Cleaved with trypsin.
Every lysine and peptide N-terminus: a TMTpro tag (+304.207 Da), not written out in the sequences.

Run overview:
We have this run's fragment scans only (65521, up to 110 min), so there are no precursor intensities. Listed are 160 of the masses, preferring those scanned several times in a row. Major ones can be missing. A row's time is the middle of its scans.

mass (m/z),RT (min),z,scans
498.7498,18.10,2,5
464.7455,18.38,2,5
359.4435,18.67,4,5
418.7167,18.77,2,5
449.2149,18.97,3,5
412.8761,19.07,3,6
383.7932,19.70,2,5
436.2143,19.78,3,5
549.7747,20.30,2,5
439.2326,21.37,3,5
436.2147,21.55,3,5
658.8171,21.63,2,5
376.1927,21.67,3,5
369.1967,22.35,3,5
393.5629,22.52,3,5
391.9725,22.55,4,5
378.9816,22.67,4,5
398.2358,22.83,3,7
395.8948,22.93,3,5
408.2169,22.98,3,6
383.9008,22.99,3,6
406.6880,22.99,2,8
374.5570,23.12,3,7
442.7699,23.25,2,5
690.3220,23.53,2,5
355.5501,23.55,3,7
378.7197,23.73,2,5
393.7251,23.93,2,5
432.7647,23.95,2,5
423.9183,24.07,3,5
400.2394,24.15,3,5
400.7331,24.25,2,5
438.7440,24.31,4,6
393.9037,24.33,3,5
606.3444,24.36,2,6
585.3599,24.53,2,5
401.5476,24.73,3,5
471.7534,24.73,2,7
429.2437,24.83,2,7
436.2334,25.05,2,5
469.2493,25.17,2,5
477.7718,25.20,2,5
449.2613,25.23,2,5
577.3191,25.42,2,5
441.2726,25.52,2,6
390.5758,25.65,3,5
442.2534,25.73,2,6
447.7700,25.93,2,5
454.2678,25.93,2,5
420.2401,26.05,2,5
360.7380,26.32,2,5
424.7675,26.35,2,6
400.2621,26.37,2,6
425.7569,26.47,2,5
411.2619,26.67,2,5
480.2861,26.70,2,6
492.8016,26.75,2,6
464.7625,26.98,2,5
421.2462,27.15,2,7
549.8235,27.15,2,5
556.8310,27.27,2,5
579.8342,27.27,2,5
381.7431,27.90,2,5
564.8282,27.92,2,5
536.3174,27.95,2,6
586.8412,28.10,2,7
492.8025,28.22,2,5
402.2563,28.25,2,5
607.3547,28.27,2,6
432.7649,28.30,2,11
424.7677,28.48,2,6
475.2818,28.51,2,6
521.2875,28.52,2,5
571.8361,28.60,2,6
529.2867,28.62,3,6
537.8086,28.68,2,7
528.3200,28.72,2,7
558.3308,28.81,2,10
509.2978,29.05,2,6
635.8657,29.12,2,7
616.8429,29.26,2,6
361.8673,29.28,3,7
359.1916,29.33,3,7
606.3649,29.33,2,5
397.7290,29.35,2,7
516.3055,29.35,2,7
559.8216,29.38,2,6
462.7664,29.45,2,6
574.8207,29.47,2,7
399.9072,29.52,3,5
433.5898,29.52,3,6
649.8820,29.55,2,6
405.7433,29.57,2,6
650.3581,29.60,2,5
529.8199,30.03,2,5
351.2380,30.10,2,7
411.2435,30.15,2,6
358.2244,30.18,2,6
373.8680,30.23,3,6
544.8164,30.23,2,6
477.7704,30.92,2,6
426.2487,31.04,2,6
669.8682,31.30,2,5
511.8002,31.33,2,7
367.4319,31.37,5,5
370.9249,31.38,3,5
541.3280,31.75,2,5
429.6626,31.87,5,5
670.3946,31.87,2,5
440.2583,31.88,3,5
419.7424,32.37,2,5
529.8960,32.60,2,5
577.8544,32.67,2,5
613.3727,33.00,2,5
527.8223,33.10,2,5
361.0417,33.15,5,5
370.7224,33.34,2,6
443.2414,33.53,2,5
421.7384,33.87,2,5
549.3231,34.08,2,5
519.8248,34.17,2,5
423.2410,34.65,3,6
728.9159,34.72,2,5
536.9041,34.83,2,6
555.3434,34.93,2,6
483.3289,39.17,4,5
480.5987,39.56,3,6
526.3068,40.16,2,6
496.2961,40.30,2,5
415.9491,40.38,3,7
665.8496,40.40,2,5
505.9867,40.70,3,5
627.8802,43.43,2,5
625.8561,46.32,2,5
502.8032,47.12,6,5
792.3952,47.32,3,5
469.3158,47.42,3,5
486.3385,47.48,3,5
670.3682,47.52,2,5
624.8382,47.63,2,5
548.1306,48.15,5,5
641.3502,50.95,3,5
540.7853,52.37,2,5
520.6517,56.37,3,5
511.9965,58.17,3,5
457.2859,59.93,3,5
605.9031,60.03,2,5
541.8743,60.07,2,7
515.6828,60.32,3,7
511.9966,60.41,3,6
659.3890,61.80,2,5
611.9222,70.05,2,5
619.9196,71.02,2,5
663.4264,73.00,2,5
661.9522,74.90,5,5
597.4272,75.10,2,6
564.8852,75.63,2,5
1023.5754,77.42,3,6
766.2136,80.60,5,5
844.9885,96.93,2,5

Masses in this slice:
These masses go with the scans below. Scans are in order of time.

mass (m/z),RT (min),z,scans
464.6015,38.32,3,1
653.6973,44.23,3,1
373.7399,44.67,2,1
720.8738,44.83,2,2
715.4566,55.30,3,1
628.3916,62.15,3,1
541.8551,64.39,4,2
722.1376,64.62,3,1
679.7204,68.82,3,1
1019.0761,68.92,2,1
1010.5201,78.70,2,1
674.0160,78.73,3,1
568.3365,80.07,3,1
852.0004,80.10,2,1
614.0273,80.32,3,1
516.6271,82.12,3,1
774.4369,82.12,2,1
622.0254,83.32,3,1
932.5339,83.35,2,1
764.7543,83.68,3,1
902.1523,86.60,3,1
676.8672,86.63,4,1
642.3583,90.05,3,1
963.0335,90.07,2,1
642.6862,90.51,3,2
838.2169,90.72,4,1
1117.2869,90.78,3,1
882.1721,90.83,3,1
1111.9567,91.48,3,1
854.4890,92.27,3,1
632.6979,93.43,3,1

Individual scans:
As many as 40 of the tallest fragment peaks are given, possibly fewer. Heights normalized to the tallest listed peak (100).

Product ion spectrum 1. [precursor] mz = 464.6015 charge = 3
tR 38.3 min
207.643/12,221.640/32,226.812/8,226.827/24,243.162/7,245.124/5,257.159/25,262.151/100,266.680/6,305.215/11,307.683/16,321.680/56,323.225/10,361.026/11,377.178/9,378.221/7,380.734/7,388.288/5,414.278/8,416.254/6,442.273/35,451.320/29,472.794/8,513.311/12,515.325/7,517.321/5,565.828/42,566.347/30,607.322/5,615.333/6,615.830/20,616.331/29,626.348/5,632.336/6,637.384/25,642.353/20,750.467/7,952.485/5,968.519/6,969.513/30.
Interpreted peaks:
m/z 262.151: y2
m/z 377.178: y3
m/z 632.336: y6
m/z 266.680: b2^2
m/z 380.734: b4^2
m/z 416.254: b5^2
m/z 472.794: b6^2
m/z 565.828: b8^2
m/z 245.124: y2-NH3
m/z 515.325: b2-NH3
m/z 305.215: cleaved tag
Possible peptides:
#1 ARVEALAN[+0.9840]SR	99%

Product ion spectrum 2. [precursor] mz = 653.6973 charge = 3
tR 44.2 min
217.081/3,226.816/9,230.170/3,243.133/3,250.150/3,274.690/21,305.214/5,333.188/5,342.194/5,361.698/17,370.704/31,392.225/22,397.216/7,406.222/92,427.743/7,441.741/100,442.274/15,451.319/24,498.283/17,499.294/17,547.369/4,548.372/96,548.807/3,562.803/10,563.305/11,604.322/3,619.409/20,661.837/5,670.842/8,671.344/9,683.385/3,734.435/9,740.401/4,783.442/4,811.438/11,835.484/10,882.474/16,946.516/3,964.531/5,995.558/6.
Interpreted peaks:
m/z 451.319: y1
m/z 548.372: y2
m/z 274.690: y2^2
m/z 619.409: y3
m/z 734.435: y4
m/z 835.484: y5
m/z 964.531: y6
m/z 442.274: b1
m/z 499.294: b2
m/z 250.150: b2^2
m/z 683.385: b4
m/z 342.194: b4^2
m/z 740.401: b5
m/z 370.704: b5^2
m/z 811.438: b6
m/z 406.222: b6^2
m/z 882.474: b7
m/z 441.741: b7^2
m/z 995.558: b8
m/z 498.283: b8^2
m/z 562.803: b9^2
m/z 670.842: b11^2
m/z 946.516: y6-H2O
m/z 333.188: b4-H2O^2
m/z 361.698: b5-H2O^2
m/z 397.216: b6-H2O^2
m/z 604.322: b10-H2O^2
m/z 661.837: b11-H2O^2
m/z 783.442: a6
m/z 217.081: int TD
m/z 243.133: int LE
m/z 305.214: cleaved tag
m/z 563.305: b9^2 13C
m/z 671.344: b11^2 13C
Possible peptides:
#1 HGPSGAALETDAPK	99%

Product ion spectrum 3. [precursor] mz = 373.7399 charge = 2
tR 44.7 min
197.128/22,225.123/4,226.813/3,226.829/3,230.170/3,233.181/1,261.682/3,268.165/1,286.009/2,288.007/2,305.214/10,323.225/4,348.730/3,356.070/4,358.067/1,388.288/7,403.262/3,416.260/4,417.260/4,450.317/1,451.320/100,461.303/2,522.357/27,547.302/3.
Interpreted peaks: no assignments
Possible peptides: no peptide assigned

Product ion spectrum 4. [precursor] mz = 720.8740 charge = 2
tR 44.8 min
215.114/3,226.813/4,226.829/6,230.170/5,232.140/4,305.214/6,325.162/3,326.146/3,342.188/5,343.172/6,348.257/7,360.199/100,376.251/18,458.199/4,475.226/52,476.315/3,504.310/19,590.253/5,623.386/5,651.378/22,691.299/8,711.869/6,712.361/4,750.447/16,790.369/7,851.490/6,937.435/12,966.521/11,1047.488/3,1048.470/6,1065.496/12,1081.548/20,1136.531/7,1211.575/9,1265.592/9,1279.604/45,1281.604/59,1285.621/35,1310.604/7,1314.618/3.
Interpreted peaks:
m/z 232.140: y2
m/z 360.199: y3
m/z 475.226: y4
m/z 590.253: y5
m/z 691.299: y6
m/z 790.369: y7
m/z 937.435: y8
m/z 1065.496: y9
m/z 376.251: b1
m/z 504.310: b2
m/z 651.378: b3
m/z 750.447: b4
m/z 851.490: b5
m/z 966.521: b6
m/z 1081.548: b7
m/z 215.114: y2-NH3
m/z 342.188: y3-H2O
m/z 343.172: y3-NH3
m/z 458.199: y4-NH3
m/z 1047.488: y9-H2O
m/z 1048.470: y9-NH3
m/z 348.257: a1
m/z 476.315: a2
m/z 623.386: a3
m/z 711.869: precursor-H2O^2
m/z 712.361: precursor-NH3^2
m/z 305.214: cleaved tag
Possible peptides:
#1 AQFVTDDQGR	99%

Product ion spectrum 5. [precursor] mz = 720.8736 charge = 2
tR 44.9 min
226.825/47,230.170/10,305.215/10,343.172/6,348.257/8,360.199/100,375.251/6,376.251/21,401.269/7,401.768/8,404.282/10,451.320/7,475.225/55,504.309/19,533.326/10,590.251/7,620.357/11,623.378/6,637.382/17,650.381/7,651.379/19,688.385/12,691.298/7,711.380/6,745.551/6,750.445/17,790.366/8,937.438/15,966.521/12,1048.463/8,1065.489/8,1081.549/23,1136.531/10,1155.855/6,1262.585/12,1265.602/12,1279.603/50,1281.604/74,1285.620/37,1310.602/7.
The same precursor as scan 4 and at about the same time. Shared peaks include scan 4's b7, y3, y4, y5, y6, y7, y8 and y9.
Interpreted peaks:
m/z 360.199: y3
m/z 475.225: y4
m/z 590.251: y5
m/z 691.298: y6
m/z 790.366: y7
m/z 937.438: y8
m/z 1065.489: y9
m/z 376.251: b1
m/z 504.309: b2
m/z 651.379: b3
m/z 750.445: b4
m/z 966.521: b6
m/z 1081.549: b7
m/z 343.172: y3-NH3
m/z 1048.463: y9-NH3
m/z 348.257: a1
m/z 623.378: a3
m/z 305.215: cleaved tag
Possible peptides:
#1 AQFVTDDQGR	99%

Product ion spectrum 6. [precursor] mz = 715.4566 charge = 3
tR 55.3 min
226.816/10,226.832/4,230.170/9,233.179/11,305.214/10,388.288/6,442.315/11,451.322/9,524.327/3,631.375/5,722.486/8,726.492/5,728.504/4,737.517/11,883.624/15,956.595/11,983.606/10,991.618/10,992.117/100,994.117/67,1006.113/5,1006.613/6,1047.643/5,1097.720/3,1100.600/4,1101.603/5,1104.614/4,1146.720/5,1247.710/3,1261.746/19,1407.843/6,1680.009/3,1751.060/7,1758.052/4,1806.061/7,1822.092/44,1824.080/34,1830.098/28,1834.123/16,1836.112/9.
Interpreted peaks:
m/z 451.322: y1
m/z 883.624: y2
m/z 442.315: y2^2
m/z 1097.720: y4
m/z 1407.843: y6
m/z 737.517: b1
m/z 1047.643: b3
m/z 524.327: b3^2
m/z 1146.720: b4
m/z 1261.746: b5
m/z 631.375: b5^2
m/z 305.214: cleaved tag
Possible peptides:
#1 KYFVDKK	99%

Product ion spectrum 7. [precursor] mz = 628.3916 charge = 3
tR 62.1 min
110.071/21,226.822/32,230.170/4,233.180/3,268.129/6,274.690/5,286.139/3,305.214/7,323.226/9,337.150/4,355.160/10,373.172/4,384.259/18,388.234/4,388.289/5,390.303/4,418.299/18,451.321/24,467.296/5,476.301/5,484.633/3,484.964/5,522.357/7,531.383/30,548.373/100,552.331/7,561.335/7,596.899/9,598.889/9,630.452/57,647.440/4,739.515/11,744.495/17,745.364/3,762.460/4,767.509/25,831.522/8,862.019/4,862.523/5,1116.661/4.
Interpreted peaks:
m/z 451.321: y1
m/z 548.373: y2
m/z 274.690: y2^2
m/z 647.440: y3
m/z 744.495: y4
m/z 831.522: y5
m/z 1116.661: y8
m/z 418.299: b1
m/z 531.383: b2
m/z 630.452: b3
m/z 767.509: b4
m/z 384.259: b4^2
m/z 476.301: b6^2
m/z 467.296: b6-H2O^2
m/z 561.335: b8-H2O^2
m/z 390.303: a1
m/z 739.515: a4
m/z 268.129: int PST-H2O
m/z 286.139: int PST
m/z 373.172: int PSTS
m/z 110.071: Imm-H
m/z 305.214: cleaved tag
Possible peptides:
#1 LLVHPSTSPVPK	99%

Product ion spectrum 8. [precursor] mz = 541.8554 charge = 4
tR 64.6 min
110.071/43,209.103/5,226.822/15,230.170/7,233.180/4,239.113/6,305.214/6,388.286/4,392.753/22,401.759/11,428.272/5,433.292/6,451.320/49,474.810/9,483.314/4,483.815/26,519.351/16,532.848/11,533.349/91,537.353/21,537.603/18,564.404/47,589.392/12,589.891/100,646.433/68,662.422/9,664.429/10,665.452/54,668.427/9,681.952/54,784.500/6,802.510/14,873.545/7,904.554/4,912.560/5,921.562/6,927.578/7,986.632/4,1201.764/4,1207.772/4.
Interpreted peaks:
m/z 451.320: y1
m/z 564.404: y2
m/z 665.452: y3
m/z 802.510: y4
m/z 401.759: y4^2
m/z 873.545: y5
m/z 986.632: y6
m/z 433.292: b3^2
m/z 483.815: b4^2
m/z 533.349: b5^2
m/z 589.891: b6^2
m/z 646.433: b7^2
m/z 681.952: b8^2
m/z 784.500: y4-H2O
m/z 392.753: y4-H2O^2
m/z 428.272: y5-H2O^2
m/z 474.810: b4-H2O^2
m/z 537.353: precursor-H2O^4
m/z 537.603: precursor-NH3^4
m/z 209.103: int AH
m/z 239.113: int HT
m/z 110.071: Imm-H
m/z 305.214: cleaved tag
Possible peptides:
#1 GKATVILAHTIK	99%

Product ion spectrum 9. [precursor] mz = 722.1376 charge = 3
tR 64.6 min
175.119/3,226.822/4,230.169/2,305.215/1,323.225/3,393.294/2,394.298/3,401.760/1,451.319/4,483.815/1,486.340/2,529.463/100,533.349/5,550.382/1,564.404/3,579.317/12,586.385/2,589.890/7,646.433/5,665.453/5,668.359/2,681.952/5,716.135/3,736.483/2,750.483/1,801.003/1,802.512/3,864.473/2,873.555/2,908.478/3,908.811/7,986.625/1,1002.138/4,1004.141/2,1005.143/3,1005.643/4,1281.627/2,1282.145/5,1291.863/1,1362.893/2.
The same neutral mass as scan 8, in a different charge state and at about the same time. The peaks in common include scan 8's b8^2, y1, y2, y3, y4, y4^2, y5 and y6.
Interpreted peaks:
m/z 451.319: y1
m/z 564.404: y2
m/z 665.453: y3
m/z 802.512: y4
m/z 401.760: y4^2
m/z 873.555: y5
m/z 986.625: y6
m/z 483.815: b4^2
m/z 533.349: b5^2
m/z 589.890: b6^2
m/z 1291.863: b7
m/z 646.433: b7^2
m/z 1362.893: b8
m/z 681.952: b8^2
m/z 750.483: b9^2
m/z 801.003: b10^2
m/z 716.135: precursor-H2O^3
m/z 305.215: cleaved tag
Possible peptides:
#1 GKATVILAHTIK	99%

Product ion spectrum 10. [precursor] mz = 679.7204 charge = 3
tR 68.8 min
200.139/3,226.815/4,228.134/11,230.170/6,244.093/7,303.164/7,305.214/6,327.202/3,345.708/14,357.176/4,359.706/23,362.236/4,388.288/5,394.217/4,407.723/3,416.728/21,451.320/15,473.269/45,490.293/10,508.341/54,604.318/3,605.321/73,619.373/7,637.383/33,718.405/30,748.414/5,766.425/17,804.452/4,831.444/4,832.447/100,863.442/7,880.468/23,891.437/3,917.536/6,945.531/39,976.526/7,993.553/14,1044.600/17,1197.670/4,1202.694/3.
Interpreted peaks:
m/z 451.320: y1
m/z 508.341: y2
m/z 637.383: y3
m/z 766.425: y4
m/z 880.468: y5
m/z 993.553: y6
m/z 362.236: b1
m/z 490.293: b2
m/z 605.321: b3
m/z 718.405: b4
m/z 832.447: b5
m/z 945.531: b6
m/z 1044.600: b7
m/z 619.373: y3-H2O
m/z 748.414: y4-H2O
m/z 863.442: y5-NH3
m/z 976.526: y6-NH3
m/z 473.269: b2-NH3
m/z 804.452: a5
m/z 917.536: a6
m/z 200.139: int IN-CO
m/z 228.134: int IN
m/z 244.093: int QD
m/z 327.202: int NLV
m/z 357.176: int QDI
m/z 305.214: cleaved tag
Possible peptides:
#1 GQDINLVLNEEGK	99%

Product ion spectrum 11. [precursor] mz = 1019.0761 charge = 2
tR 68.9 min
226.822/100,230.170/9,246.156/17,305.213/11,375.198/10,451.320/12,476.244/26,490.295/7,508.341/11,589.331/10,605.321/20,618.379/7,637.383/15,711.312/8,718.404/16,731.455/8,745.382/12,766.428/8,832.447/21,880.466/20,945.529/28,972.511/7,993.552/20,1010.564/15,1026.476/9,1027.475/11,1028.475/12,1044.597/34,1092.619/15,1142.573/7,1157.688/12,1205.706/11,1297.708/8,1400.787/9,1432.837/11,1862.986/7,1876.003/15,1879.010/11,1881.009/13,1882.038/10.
Same neutral mass as scan 10, in a different charge state and at about the same time. Recurring here: scan 10's b6, b7, y1, y2, y3, y4, y5 and y6.
Interpreted peaks:
m/z 451.320: y1
m/z 508.341: y2
m/z 637.383: y3
m/z 766.428: y4
m/z 880.466: y5
m/z 993.552: y6
m/z 1092.619: y7
m/z 1205.706: y8
m/z 1432.837: y10
m/z 490.295: b2
m/z 605.321: b3
m/z 718.404: b4
m/z 832.447: b5
m/z 945.529: b6
m/z 1044.597: b7
m/z 1157.688: b8
m/z 1010.564: precursor-NH3^2
m/z 305.213: cleaved tag
Possible peptides:
#1 GQDINLVLNEEGK	99%

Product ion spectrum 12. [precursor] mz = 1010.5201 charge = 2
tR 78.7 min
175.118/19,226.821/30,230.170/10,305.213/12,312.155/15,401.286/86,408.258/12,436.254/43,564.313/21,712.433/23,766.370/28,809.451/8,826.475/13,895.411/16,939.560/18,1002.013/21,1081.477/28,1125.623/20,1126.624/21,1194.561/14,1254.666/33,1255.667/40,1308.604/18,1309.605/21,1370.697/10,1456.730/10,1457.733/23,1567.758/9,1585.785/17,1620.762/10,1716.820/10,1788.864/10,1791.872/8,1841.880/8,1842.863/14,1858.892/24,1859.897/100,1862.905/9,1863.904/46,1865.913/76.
Interpreted peaks:
m/z 175.118: y1
m/z 401.286: y3
m/z 712.433: y6
m/z 826.475: y7
m/z 939.560: y8
m/z 1125.623: y10
m/z 1254.666: y11
m/z 1456.730: y13
m/z 436.254: b1
m/z 564.313: b2
m/z 766.370: b4
m/z 895.411: b5
m/z 1081.477: b7
m/z 1194.561: b8
m/z 1308.604: b9
m/z 809.451: y7-NH3
m/z 1567.758: y14-NH3
m/z 408.258: a1
m/z 1002.013: precursor-NH3^2
m/z 312.155: int PVD
m/z 305.213: cleaved tag
m/z 1126.624: y10 13C
m/z 1255.667: y11 13C
m/z 1309.605: b9 13C
Possible peptides:
#1 MQSDEGEINPVDILR	99%

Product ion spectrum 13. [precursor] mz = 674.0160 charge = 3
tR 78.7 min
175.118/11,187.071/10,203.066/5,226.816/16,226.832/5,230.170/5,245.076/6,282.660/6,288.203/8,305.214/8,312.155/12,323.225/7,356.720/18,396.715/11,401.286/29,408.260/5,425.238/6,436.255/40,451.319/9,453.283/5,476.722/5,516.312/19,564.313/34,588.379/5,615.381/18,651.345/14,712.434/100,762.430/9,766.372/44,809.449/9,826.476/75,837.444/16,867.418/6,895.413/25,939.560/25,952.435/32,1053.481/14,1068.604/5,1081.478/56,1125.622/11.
The same neutral mass as scan 12, in a different charge state and at about the same time. The peaks in common include that scan's b5, b7, y1, y3, y6, y7, y8 and y10.
Interpreted peaks:
m/z 175.118: y1
m/z 288.203: y2
m/z 401.286: y3
m/z 516.312: y4
m/z 615.381: y5
m/z 712.434: y6
m/z 356.720: y6^2
m/z 826.476: y7
m/z 939.560: y8
m/z 1068.604: y9
m/z 1125.622: y10
m/z 436.255: b1
m/z 564.313: b2
m/z 651.345: b3
m/z 766.372: b4
m/z 895.413: b5
m/z 952.435: b6
m/z 1081.478: b7
m/z 809.449: y7-NH3
m/z 408.260: a1
m/z 867.418: a5
m/z 1053.481: a7
m/z 187.071: int EG
m/z 203.066: int SD
m/z 245.076: int DE
m/z 312.155: int PVD
m/z 425.238: int PVDI
m/z 305.214: cleaved tag
Possible peptides:
#1 MQSDEGEINPVDILR	99%

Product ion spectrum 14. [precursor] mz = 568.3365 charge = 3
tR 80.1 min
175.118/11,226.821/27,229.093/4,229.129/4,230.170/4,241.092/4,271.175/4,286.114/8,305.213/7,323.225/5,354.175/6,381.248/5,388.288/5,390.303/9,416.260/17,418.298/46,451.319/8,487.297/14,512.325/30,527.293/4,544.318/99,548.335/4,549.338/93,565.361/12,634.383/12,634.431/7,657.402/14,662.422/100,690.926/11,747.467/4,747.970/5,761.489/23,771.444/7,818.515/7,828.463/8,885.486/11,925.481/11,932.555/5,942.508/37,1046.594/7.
Interpreted peaks:
m/z 175.118: y1
m/z 416.260: y4
m/z 487.297: y5
m/z 544.318: y6
m/z 657.402: y7
m/z 771.444: y8
m/z 828.463: y9
m/z 885.486: y10
m/z 942.508: y11
m/z 418.298: b1
m/z 549.338: b2
m/z 662.422: b3
m/z 761.489: b4
m/z 818.515: b5
m/z 932.555: b7
m/z 1046.594: b8
m/z 229.129: y2-NH3
m/z 527.293: y6-NH3
m/z 925.481: y11-NH3
m/z 390.303: a1
m/z 634.431: a3
m/z 229.093: int GGN
m/z 286.114: int GGGN
m/z 305.213: cleaved tag
Possible peptides:
#1 IMLVGGGNIGAGLAR	99%

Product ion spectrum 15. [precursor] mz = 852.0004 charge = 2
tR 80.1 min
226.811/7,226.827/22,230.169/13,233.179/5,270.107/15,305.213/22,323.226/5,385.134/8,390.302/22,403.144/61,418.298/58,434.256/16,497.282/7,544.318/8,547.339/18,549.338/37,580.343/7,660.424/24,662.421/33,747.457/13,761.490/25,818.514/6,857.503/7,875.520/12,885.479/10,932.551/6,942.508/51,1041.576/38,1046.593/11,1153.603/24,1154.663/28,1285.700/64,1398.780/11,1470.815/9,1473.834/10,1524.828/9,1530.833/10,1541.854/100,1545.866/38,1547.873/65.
The same neutral mass as scan 14, at another charge and at about the same time. Recurring here: scan 14's b3, b4, b5, b7, b8, y6, y10 and y11.
Interpreted peaks:
m/z 544.318: y6
m/z 885.479: y10
m/z 942.508: y11
m/z 1041.576: y12
m/z 1154.663: y13
m/z 1285.700: y14
m/z 418.298: b1
m/z 549.338: b2
m/z 662.421: b3
m/z 761.490: b4
m/z 818.514: b5
m/z 932.551: b7
m/z 1046.593: b8
m/z 390.302: a1
m/z 305.213: cleaved tag
Possible peptides:
#1 IMLVGGGNIGAGLAR	99%

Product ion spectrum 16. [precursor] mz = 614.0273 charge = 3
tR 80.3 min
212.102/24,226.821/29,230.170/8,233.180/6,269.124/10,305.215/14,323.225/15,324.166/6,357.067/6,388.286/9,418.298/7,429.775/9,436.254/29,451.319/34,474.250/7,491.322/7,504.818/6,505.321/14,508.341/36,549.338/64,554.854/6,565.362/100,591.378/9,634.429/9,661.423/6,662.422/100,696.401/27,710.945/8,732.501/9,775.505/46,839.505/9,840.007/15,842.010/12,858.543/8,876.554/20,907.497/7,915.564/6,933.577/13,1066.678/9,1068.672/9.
Interpreted peaks:
m/z 451.319: y1
m/z 508.341: y2
m/z 565.362: y3
m/z 696.401: y4
m/z 907.497: y6
m/z 436.254: b1
m/z 549.338: b2
m/z 662.422: b3
m/z 775.505: b4
m/z 876.554: b5
m/z 933.577: b6
m/z 474.250: y7-NH3^2
m/z 858.543: b5-H2O
m/z 915.564: b6-H2O
m/z 634.429: a3
m/z 212.102: int PN
m/z 269.124: int GPN
m/z 305.215: cleaved tag
Possible peptides:
#1 MLIITGPNMGGK	99%

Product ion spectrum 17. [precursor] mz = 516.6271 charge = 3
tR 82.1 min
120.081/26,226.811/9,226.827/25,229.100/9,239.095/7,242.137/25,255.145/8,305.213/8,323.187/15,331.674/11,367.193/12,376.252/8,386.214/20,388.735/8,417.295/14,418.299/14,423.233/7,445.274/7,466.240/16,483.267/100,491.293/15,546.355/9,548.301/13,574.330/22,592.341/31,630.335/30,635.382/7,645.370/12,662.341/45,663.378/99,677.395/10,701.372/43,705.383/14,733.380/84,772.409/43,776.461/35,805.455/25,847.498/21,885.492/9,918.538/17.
Interpreted peaks:
m/z 386.214: y4
m/z 483.267: y5
m/z 242.137: y5^2
m/z 630.335: y6
m/z 701.372: y7
m/z 772.409: y8
m/z 885.492: y9
m/z 491.293: b1
m/z 592.341: b2
m/z 663.378: b3
m/z 776.461: b4
m/z 847.498: b5
m/z 918.538: b6
m/z 255.145: y2-NH3
m/z 466.240: y5-NH3
m/z 574.330: b2-H2O
m/z 645.370: b3-H2O
m/z 635.382: a3
m/z 120.081: Imm-F
m/z 305.213: cleaved tag
Possible peptides:
#1 WTALAAFPGGPR	99%

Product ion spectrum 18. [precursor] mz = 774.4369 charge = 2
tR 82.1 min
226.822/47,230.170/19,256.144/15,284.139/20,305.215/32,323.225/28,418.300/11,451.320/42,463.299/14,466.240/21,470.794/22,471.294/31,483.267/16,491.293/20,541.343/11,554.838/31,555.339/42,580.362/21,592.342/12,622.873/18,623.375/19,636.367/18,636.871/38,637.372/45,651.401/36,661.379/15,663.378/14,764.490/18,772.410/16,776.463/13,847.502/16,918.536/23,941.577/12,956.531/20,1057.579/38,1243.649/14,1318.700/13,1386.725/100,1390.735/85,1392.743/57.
Same neutral mass as scan 17, at another charge and at about the same time. Recurring here: scan 17's b1, b2, b3, b4, b5, b6, y5 and y8.
Interpreted peaks:
m/z 483.267: y5
m/z 772.410: y8
m/z 956.531: y10
m/z 1057.579: y11
m/z 491.293: b1
m/z 592.342: b2
m/z 663.378: b3
m/z 776.463: b4
m/z 847.502: b5
m/z 918.536: b6
m/z 466.240: y5-NH3
m/z 463.299: a1
m/z 305.215: cleaved tag
Possible peptides:
#1 WTALAAFPGGPR	99%

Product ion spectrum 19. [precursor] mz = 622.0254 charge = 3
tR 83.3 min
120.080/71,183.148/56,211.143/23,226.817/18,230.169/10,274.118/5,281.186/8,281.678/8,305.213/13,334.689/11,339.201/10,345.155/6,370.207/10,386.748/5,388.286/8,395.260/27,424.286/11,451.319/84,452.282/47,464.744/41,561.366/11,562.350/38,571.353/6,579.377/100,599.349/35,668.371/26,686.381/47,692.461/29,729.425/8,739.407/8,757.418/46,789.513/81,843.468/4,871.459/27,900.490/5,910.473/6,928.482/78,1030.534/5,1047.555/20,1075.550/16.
Interpreted peaks:
m/z 451.319: y1
m/z 579.377: y2
m/z 692.461: y3
m/z 789.513: y4
m/z 395.260: y4^2
m/z 452.282: b1
m/z 599.349: b2
m/z 686.381: b3
m/z 757.418: b4
m/z 871.459: b5
m/z 928.482: b6
m/z 1075.550: b7
m/z 561.366: y2-H2O
m/z 562.350: y2-NH3
m/z 281.678: y2-NH3^2
m/z 386.748: y4-NH3^2
m/z 668.371: b3-H2O
m/z 739.407: b4-H2O
m/z 910.473: b6-H2O
m/z 424.286: a1
m/z 571.353: a2
m/z 729.425: a4
m/z 843.468: a5
m/z 900.490: a6
m/z 1047.555: a7
m/z 183.148: int PI-CO
m/z 211.143: int PI
m/z 339.201: int PIQ
m/z 120.080: Imm-F
m/z 305.213: cleaved tag
Possible peptides:
#1 FFSANGFPIQK	99%

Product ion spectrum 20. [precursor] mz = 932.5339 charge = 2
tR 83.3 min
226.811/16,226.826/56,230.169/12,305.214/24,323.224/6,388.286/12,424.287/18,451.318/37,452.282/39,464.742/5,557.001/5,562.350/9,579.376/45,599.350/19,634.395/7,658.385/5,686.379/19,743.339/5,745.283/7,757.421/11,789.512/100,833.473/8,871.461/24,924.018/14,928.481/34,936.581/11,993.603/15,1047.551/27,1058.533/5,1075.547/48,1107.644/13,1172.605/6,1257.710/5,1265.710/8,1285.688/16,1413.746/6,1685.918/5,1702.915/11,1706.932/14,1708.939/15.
The same neutral mass as scan 19, in a different charge state and at about the same time. Shared peaks include that scan's b3, b4, b5, b6, b7, y1, y2 and y4.
Interpreted peaks:
m/z 451.318: y1
m/z 579.376: y2
m/z 789.512: y4
m/z 936.581: y5
m/z 993.603: y6
m/z 1107.644: y7
m/z 1265.710: y9
m/z 452.282: b1
m/z 599.350: b2
m/z 686.379: b3
m/z 757.421: b4
m/z 871.461: b5
m/z 928.481: b6
m/z 1075.547: b7
m/z 1172.605: b8
m/z 1285.688: b9
m/z 1413.746: b10
m/z 562.350: y2-NH3
m/z 1058.533: b7-NH3
m/z 424.287: a1
m/z 658.385: a3
m/z 1047.551: a7
m/z 924.018: precursor-NH3^2
m/z 305.214: cleaved tag
Possible peptides:
#1 FFSANGFPIQK	99%

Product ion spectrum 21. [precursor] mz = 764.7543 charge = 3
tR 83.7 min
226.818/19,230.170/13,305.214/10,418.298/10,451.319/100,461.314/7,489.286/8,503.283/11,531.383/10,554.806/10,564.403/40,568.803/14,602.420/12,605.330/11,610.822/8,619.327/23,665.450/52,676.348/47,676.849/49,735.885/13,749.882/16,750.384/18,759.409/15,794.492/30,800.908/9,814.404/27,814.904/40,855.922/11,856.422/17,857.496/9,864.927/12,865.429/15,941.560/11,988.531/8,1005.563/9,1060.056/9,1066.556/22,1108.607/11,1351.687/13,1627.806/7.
Interpreted peaks:
m/z 451.319: y1
m/z 564.403: y2
m/z 665.450: y3
m/z 794.492: y4
m/z 941.560: y5
m/z 461.314: b1
m/z 1005.563: b6
m/z 503.283: b6^2
m/z 568.803: b7^2
m/z 619.327: b8^2
m/z 1351.687: b9
m/z 676.348: b9^2
m/z 749.882: b10^2
m/z 1627.806: b11
m/z 814.404: b11^2
m/z 864.927: b12^2
m/z 857.496: b5-NH3
m/z 988.531: b6-NH3
m/z 855.922: b12-H2O^2
m/z 856.422: b12-NH3^2
m/z 305.214: cleaved tag
m/z 676.849: b9^2 13C
m/z 750.384: b10^2 13C
m/z 814.904: b11^2 13C
m/z 865.429: b12^2 13C
Possible peptides:
#1 RWLGGMMTNFETIK	99%

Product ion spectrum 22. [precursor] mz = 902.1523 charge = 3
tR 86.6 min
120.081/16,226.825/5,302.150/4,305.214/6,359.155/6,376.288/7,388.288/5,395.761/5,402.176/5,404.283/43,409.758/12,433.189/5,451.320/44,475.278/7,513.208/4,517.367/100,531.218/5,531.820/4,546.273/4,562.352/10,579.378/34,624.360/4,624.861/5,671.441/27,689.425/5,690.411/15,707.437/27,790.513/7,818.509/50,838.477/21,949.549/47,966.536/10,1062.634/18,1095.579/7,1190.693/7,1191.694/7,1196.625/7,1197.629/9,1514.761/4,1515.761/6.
Interpreted peaks:
m/z 451.320: y1
m/z 579.378: y2
m/z 707.437: y3
m/z 838.477: y4
m/z 966.536: y5
m/z 1095.579: y6
m/z 1196.625: y7
m/z 1514.761: y11
m/z 404.283: b1
m/z 517.367: b2
m/z 671.441: b4
m/z 818.509: b5
m/z 949.549: b6
m/z 1062.634: b7
m/z 1190.693: b8
m/z 562.352: y2-NH3
m/z 689.425: y3-H2O
m/z 690.411: y3-NH3
m/z 376.288: a1
m/z 790.513: a5
m/z 302.150: int PGF
m/z 359.155: int TEQ
m/z 433.189: int PGFM
m/z 546.273: int PGFMI
m/z 120.081: Imm-F
m/z 305.214: cleaved tag
m/z 1191.694: b8 13C
m/z 1197.629: y7 13C
m/z 1515.761: y11 13C
Possible peptides:
#1 VIPGFMIQGGGFTEQMQQK	99%

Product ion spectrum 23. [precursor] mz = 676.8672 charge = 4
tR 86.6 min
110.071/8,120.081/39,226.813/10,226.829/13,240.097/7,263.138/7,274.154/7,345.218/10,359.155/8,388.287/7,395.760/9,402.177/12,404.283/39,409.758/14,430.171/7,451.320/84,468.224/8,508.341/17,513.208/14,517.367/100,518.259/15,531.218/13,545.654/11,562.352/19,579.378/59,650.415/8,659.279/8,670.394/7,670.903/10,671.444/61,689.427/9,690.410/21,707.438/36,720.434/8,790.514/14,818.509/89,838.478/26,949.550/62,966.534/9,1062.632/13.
Same neutral mass as scan 22, at another charge and at about the same time. The peaks in common include that scan's b5, b6, b7, y1, y2, y3, y4 and y5.
Interpreted peaks:
m/z 451.320: y1
m/z 579.378: y2
m/z 707.438: y3
m/z 838.478: y4
m/z 966.534: y5
m/z 404.283: b1
m/z 517.367: b2
m/z 671.444: b4
m/z 818.509: b5
m/z 949.550: b6
m/z 1062.632: b7
m/z 562.352: y2-NH3
m/z 689.427: y3-H2O
m/z 690.410: y3-NH3
m/z 790.514: a5
m/z 359.155: int TEQ
m/z 120.081: Imm-F
Possible peptides:
#1 VIPGFMIQGGGFTEQMQQK	99%

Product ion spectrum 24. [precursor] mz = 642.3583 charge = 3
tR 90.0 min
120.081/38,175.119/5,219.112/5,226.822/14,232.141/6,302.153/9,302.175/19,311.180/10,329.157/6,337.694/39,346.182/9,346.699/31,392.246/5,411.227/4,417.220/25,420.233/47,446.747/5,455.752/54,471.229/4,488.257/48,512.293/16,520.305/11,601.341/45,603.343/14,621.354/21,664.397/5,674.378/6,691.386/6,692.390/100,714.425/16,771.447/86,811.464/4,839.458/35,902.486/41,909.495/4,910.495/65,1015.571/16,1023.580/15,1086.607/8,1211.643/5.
Interpreted peaks:
m/z 175.119: y1
m/z 232.141: y2
m/z 346.182: y3
m/z 417.220: y4
m/z 488.257: y5
m/z 601.341: y6
m/z 714.425: y7
m/z 771.447: y8
m/z 902.486: y9
m/z 1015.571: y10
m/z 1086.607: y11
m/z 392.246: b1
m/z 520.305: b2
m/z 621.354: b3
m/z 692.390: b4
m/z 839.458: b5
m/z 910.495: b6
m/z 1023.580: b7
m/z 1211.643: b9
m/z 329.157: y3-NH3
m/z 471.229: y5-NH3
m/z 603.343: b3-H2O
m/z 674.378: b4-H2O
m/z 664.397: a4
m/z 811.464: a5
m/z 219.112: int AF
m/z 302.153: int LMG
m/z 120.081: Imm-F
Possible peptides:
#1 SQTAFALMGLLAANGR	99%

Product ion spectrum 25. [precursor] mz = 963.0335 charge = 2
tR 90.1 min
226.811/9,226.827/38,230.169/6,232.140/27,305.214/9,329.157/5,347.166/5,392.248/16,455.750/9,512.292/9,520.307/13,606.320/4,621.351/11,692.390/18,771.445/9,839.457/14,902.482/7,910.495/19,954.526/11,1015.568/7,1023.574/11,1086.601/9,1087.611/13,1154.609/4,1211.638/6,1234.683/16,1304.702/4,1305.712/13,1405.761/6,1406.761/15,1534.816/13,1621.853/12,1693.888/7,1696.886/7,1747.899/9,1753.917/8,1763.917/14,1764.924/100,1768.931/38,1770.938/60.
The same neutral mass as scan 24, at another charge and at about the same time. The peaks in common include scan 24's b6, b7, b9, y2, y8, y9, y10 and y11.
Interpreted peaks:
m/z 232.140: y2
m/z 771.445: y8
m/z 902.482: y9
m/z 1015.568: y10
m/z 1086.601: y11
m/z 1304.702: y13
m/z 1405.761: y14
m/z 392.248: b1
m/z 520.307: b2
m/z 621.351: b3
m/z 692.390: b4
m/z 839.457: b5
m/z 910.495: b6
m/z 1023.574: b7
m/z 1154.609: b8
m/z 1211.638: b9
m/z 329.157: y3-NH3
m/z 954.526: precursor-NH3^2
m/z 305.214: cleaved tag
Possible peptides:
#1 SQTAFALMGLLAANGR	99%

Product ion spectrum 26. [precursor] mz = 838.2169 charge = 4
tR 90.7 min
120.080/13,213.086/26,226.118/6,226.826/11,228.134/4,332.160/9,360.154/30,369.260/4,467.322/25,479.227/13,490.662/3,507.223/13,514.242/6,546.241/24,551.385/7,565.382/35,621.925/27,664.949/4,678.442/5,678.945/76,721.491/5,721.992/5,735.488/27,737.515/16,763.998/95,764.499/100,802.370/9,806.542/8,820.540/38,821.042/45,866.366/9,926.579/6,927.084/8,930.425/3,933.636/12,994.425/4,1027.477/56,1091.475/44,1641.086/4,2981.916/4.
Interpreted peaks:
m/z 866.366: y7
m/z 994.425: y8
m/z 1091.475: y9
m/z 546.241: y9^2
m/z 737.515: b1
m/z 369.260: b1^2
m/z 933.636: b3
m/z 467.322: b3^2
m/z 565.382: b5^2
m/z 621.925: b6^2
m/z 678.945: b7^2
m/z 735.488: b8^2
m/z 763.998: b9^2
m/z 820.540: b10^2
m/z 926.579: b12^2
m/z 802.370: y7-CH4SO
m/z 930.425: y8-CH4SO
m/z 1027.477: y9-CH4SO
m/z 514.242: y9-CH4SO^2
m/z 213.086: int PD
m/z 226.118: int PQ
m/z 228.134: int LN
m/z 360.154: int PDF
m/z 507.223: int PDFF
m/z 120.080: Imm-F
m/z 764.499: b9^2 13C
m/z 821.042: b10^2 13C
m/z 927.084: b12^2 13C
Possible peptides:
#1 KPVPVLNIGLPDFFIPQGTQEEM[+15.9949]R	99%

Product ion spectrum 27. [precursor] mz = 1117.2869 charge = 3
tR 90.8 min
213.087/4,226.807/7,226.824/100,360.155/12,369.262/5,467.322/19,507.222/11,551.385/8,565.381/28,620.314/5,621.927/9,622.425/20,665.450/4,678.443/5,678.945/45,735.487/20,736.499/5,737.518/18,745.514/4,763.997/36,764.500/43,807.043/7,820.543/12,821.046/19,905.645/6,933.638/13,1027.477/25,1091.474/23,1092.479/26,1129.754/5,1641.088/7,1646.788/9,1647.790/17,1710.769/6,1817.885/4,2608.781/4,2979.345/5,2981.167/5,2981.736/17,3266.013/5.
The same neutral mass as scan 26, at another charge and at about the same time. The peaks in common include that scan's b3^2, b5^2, b6^2, b7^2, b8^2, b9^2, b10^2 and y9.
Interpreted peaks:
m/z 1091.474: y9
m/z 1710.769: y14
m/z 737.518: b1
m/z 369.262: b1^2
m/z 933.638: b3
m/z 467.322: b3^2
m/z 1129.754: b5
m/z 565.381: b5^2
m/z 621.927: b6^2
m/z 678.945: b7^2
m/z 735.487: b8^2
m/z 763.997: b9^2
m/z 820.543: b10^2
m/z 1027.477: y9-CH4SO
m/z 1646.788: y14-CH4SO
m/z 905.645: a3
m/z 360.155: int PDF
m/z 507.222: int PDFF
m/z 764.500: b9^2 13C
m/z 821.046: b10^2 13C
m/z 1092.479: y9 13C
m/z 1647.790: y14-CH4SO 13C
Possible peptides:
#1 KPVPVLNIGLPDFFIPQGTQEEM[+15.9949]R	90%

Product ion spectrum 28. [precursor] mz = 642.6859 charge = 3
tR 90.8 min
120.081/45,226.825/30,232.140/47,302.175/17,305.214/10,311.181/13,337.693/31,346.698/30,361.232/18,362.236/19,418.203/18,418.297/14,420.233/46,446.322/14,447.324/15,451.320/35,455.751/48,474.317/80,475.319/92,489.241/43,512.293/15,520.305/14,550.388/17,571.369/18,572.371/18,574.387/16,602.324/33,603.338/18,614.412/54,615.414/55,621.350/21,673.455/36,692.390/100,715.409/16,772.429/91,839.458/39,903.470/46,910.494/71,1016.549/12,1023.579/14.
Against scan 24, the neutral mass is about 0.98 Da heavier. The peaks in common include that scan's b2, b3, b4, b5, b6, b7 and y2. Moved by the same mass: scan 24's y4 to 418.203, y5 to 489.241, y6 to 602.324, y7 to 715.409, y8 to 772.429.
Interpreted peaks:
m/z 232.140: y2
m/z 418.203: y4
m/z 489.241: y5
m/z 602.324: y6
m/z 715.409: y7
m/z 772.429: y8
m/z 903.470: y9
m/z 1016.549: y10
m/z 520.305: b2
m/z 621.350: b3
m/z 692.390: b4
m/z 839.458: b5
m/z 910.494: b6
m/z 1023.579: b7
m/z 603.338: b3-H2O
m/z 120.081: Imm-F
m/z 305.214: cleaved tag
Possible peptides:
#1 SQTAFALMGLLAAN[+0.9840]GR	98%

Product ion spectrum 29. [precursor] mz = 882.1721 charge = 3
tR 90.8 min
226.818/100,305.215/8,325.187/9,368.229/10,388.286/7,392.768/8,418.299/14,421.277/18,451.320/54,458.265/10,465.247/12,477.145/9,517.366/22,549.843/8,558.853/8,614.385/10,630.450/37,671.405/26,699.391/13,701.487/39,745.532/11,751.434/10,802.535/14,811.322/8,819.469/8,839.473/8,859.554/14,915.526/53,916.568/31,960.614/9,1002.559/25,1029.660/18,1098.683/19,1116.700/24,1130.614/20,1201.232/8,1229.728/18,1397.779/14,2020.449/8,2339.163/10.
Interpreted peaks:
m/z 451.320: y1
m/z 614.385: y2
m/z 671.405: y3
m/z 915.526: y5
m/z 458.265: y5^2
m/z 1002.559: y6
m/z 1130.614: y8
m/z 1397.779: y11
m/z 699.391: y11^2
m/z 418.299: b1
m/z 517.366: b2
m/z 630.450: b3
m/z 701.487: b4
m/z 802.535: b5
m/z 859.554: b6
m/z 916.568: b7
m/z 1029.660: b8
m/z 1116.700: b9
m/z 1098.683: b9-H2O
m/z 1229.728: b10-H2O
m/z 325.187: int PGLG
m/z 305.215: cleaved tag
Possible peptides:
#1 LVIATGGLSMPGLGASPFGYK	99%

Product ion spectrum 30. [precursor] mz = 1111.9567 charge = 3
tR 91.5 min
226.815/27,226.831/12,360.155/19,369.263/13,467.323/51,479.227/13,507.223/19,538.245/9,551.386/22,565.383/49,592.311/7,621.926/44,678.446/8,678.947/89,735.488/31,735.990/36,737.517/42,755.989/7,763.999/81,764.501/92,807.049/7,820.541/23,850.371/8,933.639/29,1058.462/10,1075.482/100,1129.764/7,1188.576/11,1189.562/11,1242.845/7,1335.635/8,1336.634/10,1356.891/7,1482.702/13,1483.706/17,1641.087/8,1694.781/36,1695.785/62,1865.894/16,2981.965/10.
Against scan 26, this peptide measures about 15.99 Da lighter. The peaks in common include that scan's b3, b3^2, b5^2, b6^2, b7^2, b8^2, b9^2 and b10^2. Shifted by that mass, divided by the ion's charge: scan 26's y7 to 850.371, y9 to 1075.482, y9^2 to 538.245.
Interpreted peaks:
m/z 850.371: y7
m/z 1075.482: y9
m/z 538.245: y9^2
m/z 1188.576: y10
m/z 1335.635: y11
m/z 1482.702: y12
m/z 1694.781: y14
m/z 737.517: b1
m/z 369.263: b1^2
m/z 933.639: b3
m/z 467.323: b3^2
m/z 1129.764: b5
m/z 565.383: b5^2
m/z 1242.845: b6
m/z 621.926: b6^2
m/z 1356.891: b7
m/z 678.947: b7^2
m/z 735.488: b8^2
m/z 763.999: b9^2
m/z 820.541: b10^2
m/z 1058.462: y9-NH3
m/z 360.155: int PDF
m/z 507.223: int PDFF
m/z 735.990: b8^2 13C
m/z 764.501: b9^2 13C
m/z 1336.634: y11 13C
m/z 1483.706: y12 13C
m/z 1695.785: y14 13C
Possible peptides:
#1 KPVPVLNIGLPDFFIPQGTQEEMR	99%

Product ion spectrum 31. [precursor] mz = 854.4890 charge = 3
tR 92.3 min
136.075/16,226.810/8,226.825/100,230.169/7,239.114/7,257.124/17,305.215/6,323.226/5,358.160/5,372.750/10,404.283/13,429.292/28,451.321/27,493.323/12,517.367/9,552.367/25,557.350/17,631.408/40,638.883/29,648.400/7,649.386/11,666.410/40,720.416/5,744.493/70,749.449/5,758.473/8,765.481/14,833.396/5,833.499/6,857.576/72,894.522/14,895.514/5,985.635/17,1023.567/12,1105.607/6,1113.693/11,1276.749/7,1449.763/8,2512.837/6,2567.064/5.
Interpreted peaks:
m/z 451.321: y1
m/z 552.367: y2
m/z 666.410: y3
m/z 765.481: y4
m/z 894.522: y5
m/z 1023.567: y6
m/z 404.283: b1
m/z 517.367: b2
m/z 631.408: b3
m/z 744.493: b4
m/z 857.576: b5
m/z 985.635: b6
m/z 1113.693: b7
m/z 1276.749: b8
m/z 648.400: y3-H2O
m/z 649.386: y3-NH3
m/z 1105.607: y7-NH3
m/z 257.124: int QQ
m/z 358.160: int VEE
m/z 136.075: Imm-Y
m/z 305.215: cleaved tag
Possible peptides:
#1 VLNLIQQYYVEEVNTK	99%

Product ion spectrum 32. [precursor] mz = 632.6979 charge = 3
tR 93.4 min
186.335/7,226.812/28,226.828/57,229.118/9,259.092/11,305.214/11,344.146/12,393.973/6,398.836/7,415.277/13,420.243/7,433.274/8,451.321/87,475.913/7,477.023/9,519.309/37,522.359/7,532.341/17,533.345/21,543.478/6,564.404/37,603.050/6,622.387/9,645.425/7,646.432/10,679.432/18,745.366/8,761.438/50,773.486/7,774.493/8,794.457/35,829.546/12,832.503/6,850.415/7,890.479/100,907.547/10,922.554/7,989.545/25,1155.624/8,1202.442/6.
Interpreted peaks:
m/z 451.321: y1
m/z 564.404: y2
m/z 679.432: y3
m/z 794.457: y4
m/z 907.547: y5
m/z 420.243: b1
m/z 519.309: b2
m/z 761.438: b4
m/z 890.479: b5
m/z 989.545: b6
m/z 229.118: int EV
m/z 259.092: int EE
m/z 344.146: int IDD
m/z 305.214: cleaved tag
Possible peptides:
#1 DVLEEVIDDLK	99%

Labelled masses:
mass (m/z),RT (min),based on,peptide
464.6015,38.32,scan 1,ARVEALAN[+0.9840]SR
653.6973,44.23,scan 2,HGPSGAALETDAPK
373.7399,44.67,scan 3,unknown
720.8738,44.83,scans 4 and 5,AQFVTDDQGR
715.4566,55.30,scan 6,KYFVDKK
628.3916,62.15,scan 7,LLVHPSTSPVPK
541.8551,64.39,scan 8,GKATVILAHTIK
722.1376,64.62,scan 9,GKATVILAHTIK
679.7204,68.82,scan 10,GQDINLVLNEEGK
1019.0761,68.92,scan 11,GQDINLVLNEEGK
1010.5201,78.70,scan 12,MQSDEGEINPVDILR
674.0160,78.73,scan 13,MQSDEGEINPVDILR
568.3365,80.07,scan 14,IMLVGGGNIGAGLAR
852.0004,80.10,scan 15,IMLVGGGNIGAGLAR
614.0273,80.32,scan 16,MLIITGPNMGGK
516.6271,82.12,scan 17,WTALAAFPGGPR
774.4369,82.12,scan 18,WTALAAFPGGPR
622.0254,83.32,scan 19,FFSANGFPIQK
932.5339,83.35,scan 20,FFSANGFPIQK
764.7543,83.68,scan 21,RWLGGMMTNFETIK
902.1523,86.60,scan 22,VIPGFMIQGGGFTEQMQQK
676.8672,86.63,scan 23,VIPGFMIQGGGFTEQMQQK
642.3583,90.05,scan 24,SQTAFALMGLLAANGR
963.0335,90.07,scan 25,SQTAFALMGLLAANGR
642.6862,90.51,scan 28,SQTAFALMGLLAAN[+0.9840]GR
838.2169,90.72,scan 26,KPVPVLNIGLPDFFIPQGTQEEM[+15.9949]R
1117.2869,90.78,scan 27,KPVPVLNIGLPDFFIPQGTQEEM[+15.9949]R
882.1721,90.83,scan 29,LVIATGGLSMPGLGASPFGYK
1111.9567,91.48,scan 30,KPVPVLNIGLPDFFIPQGTQEEMR
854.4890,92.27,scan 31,VLNLIQQYYVEEVNTK
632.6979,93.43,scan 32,DVLEEVIDDLK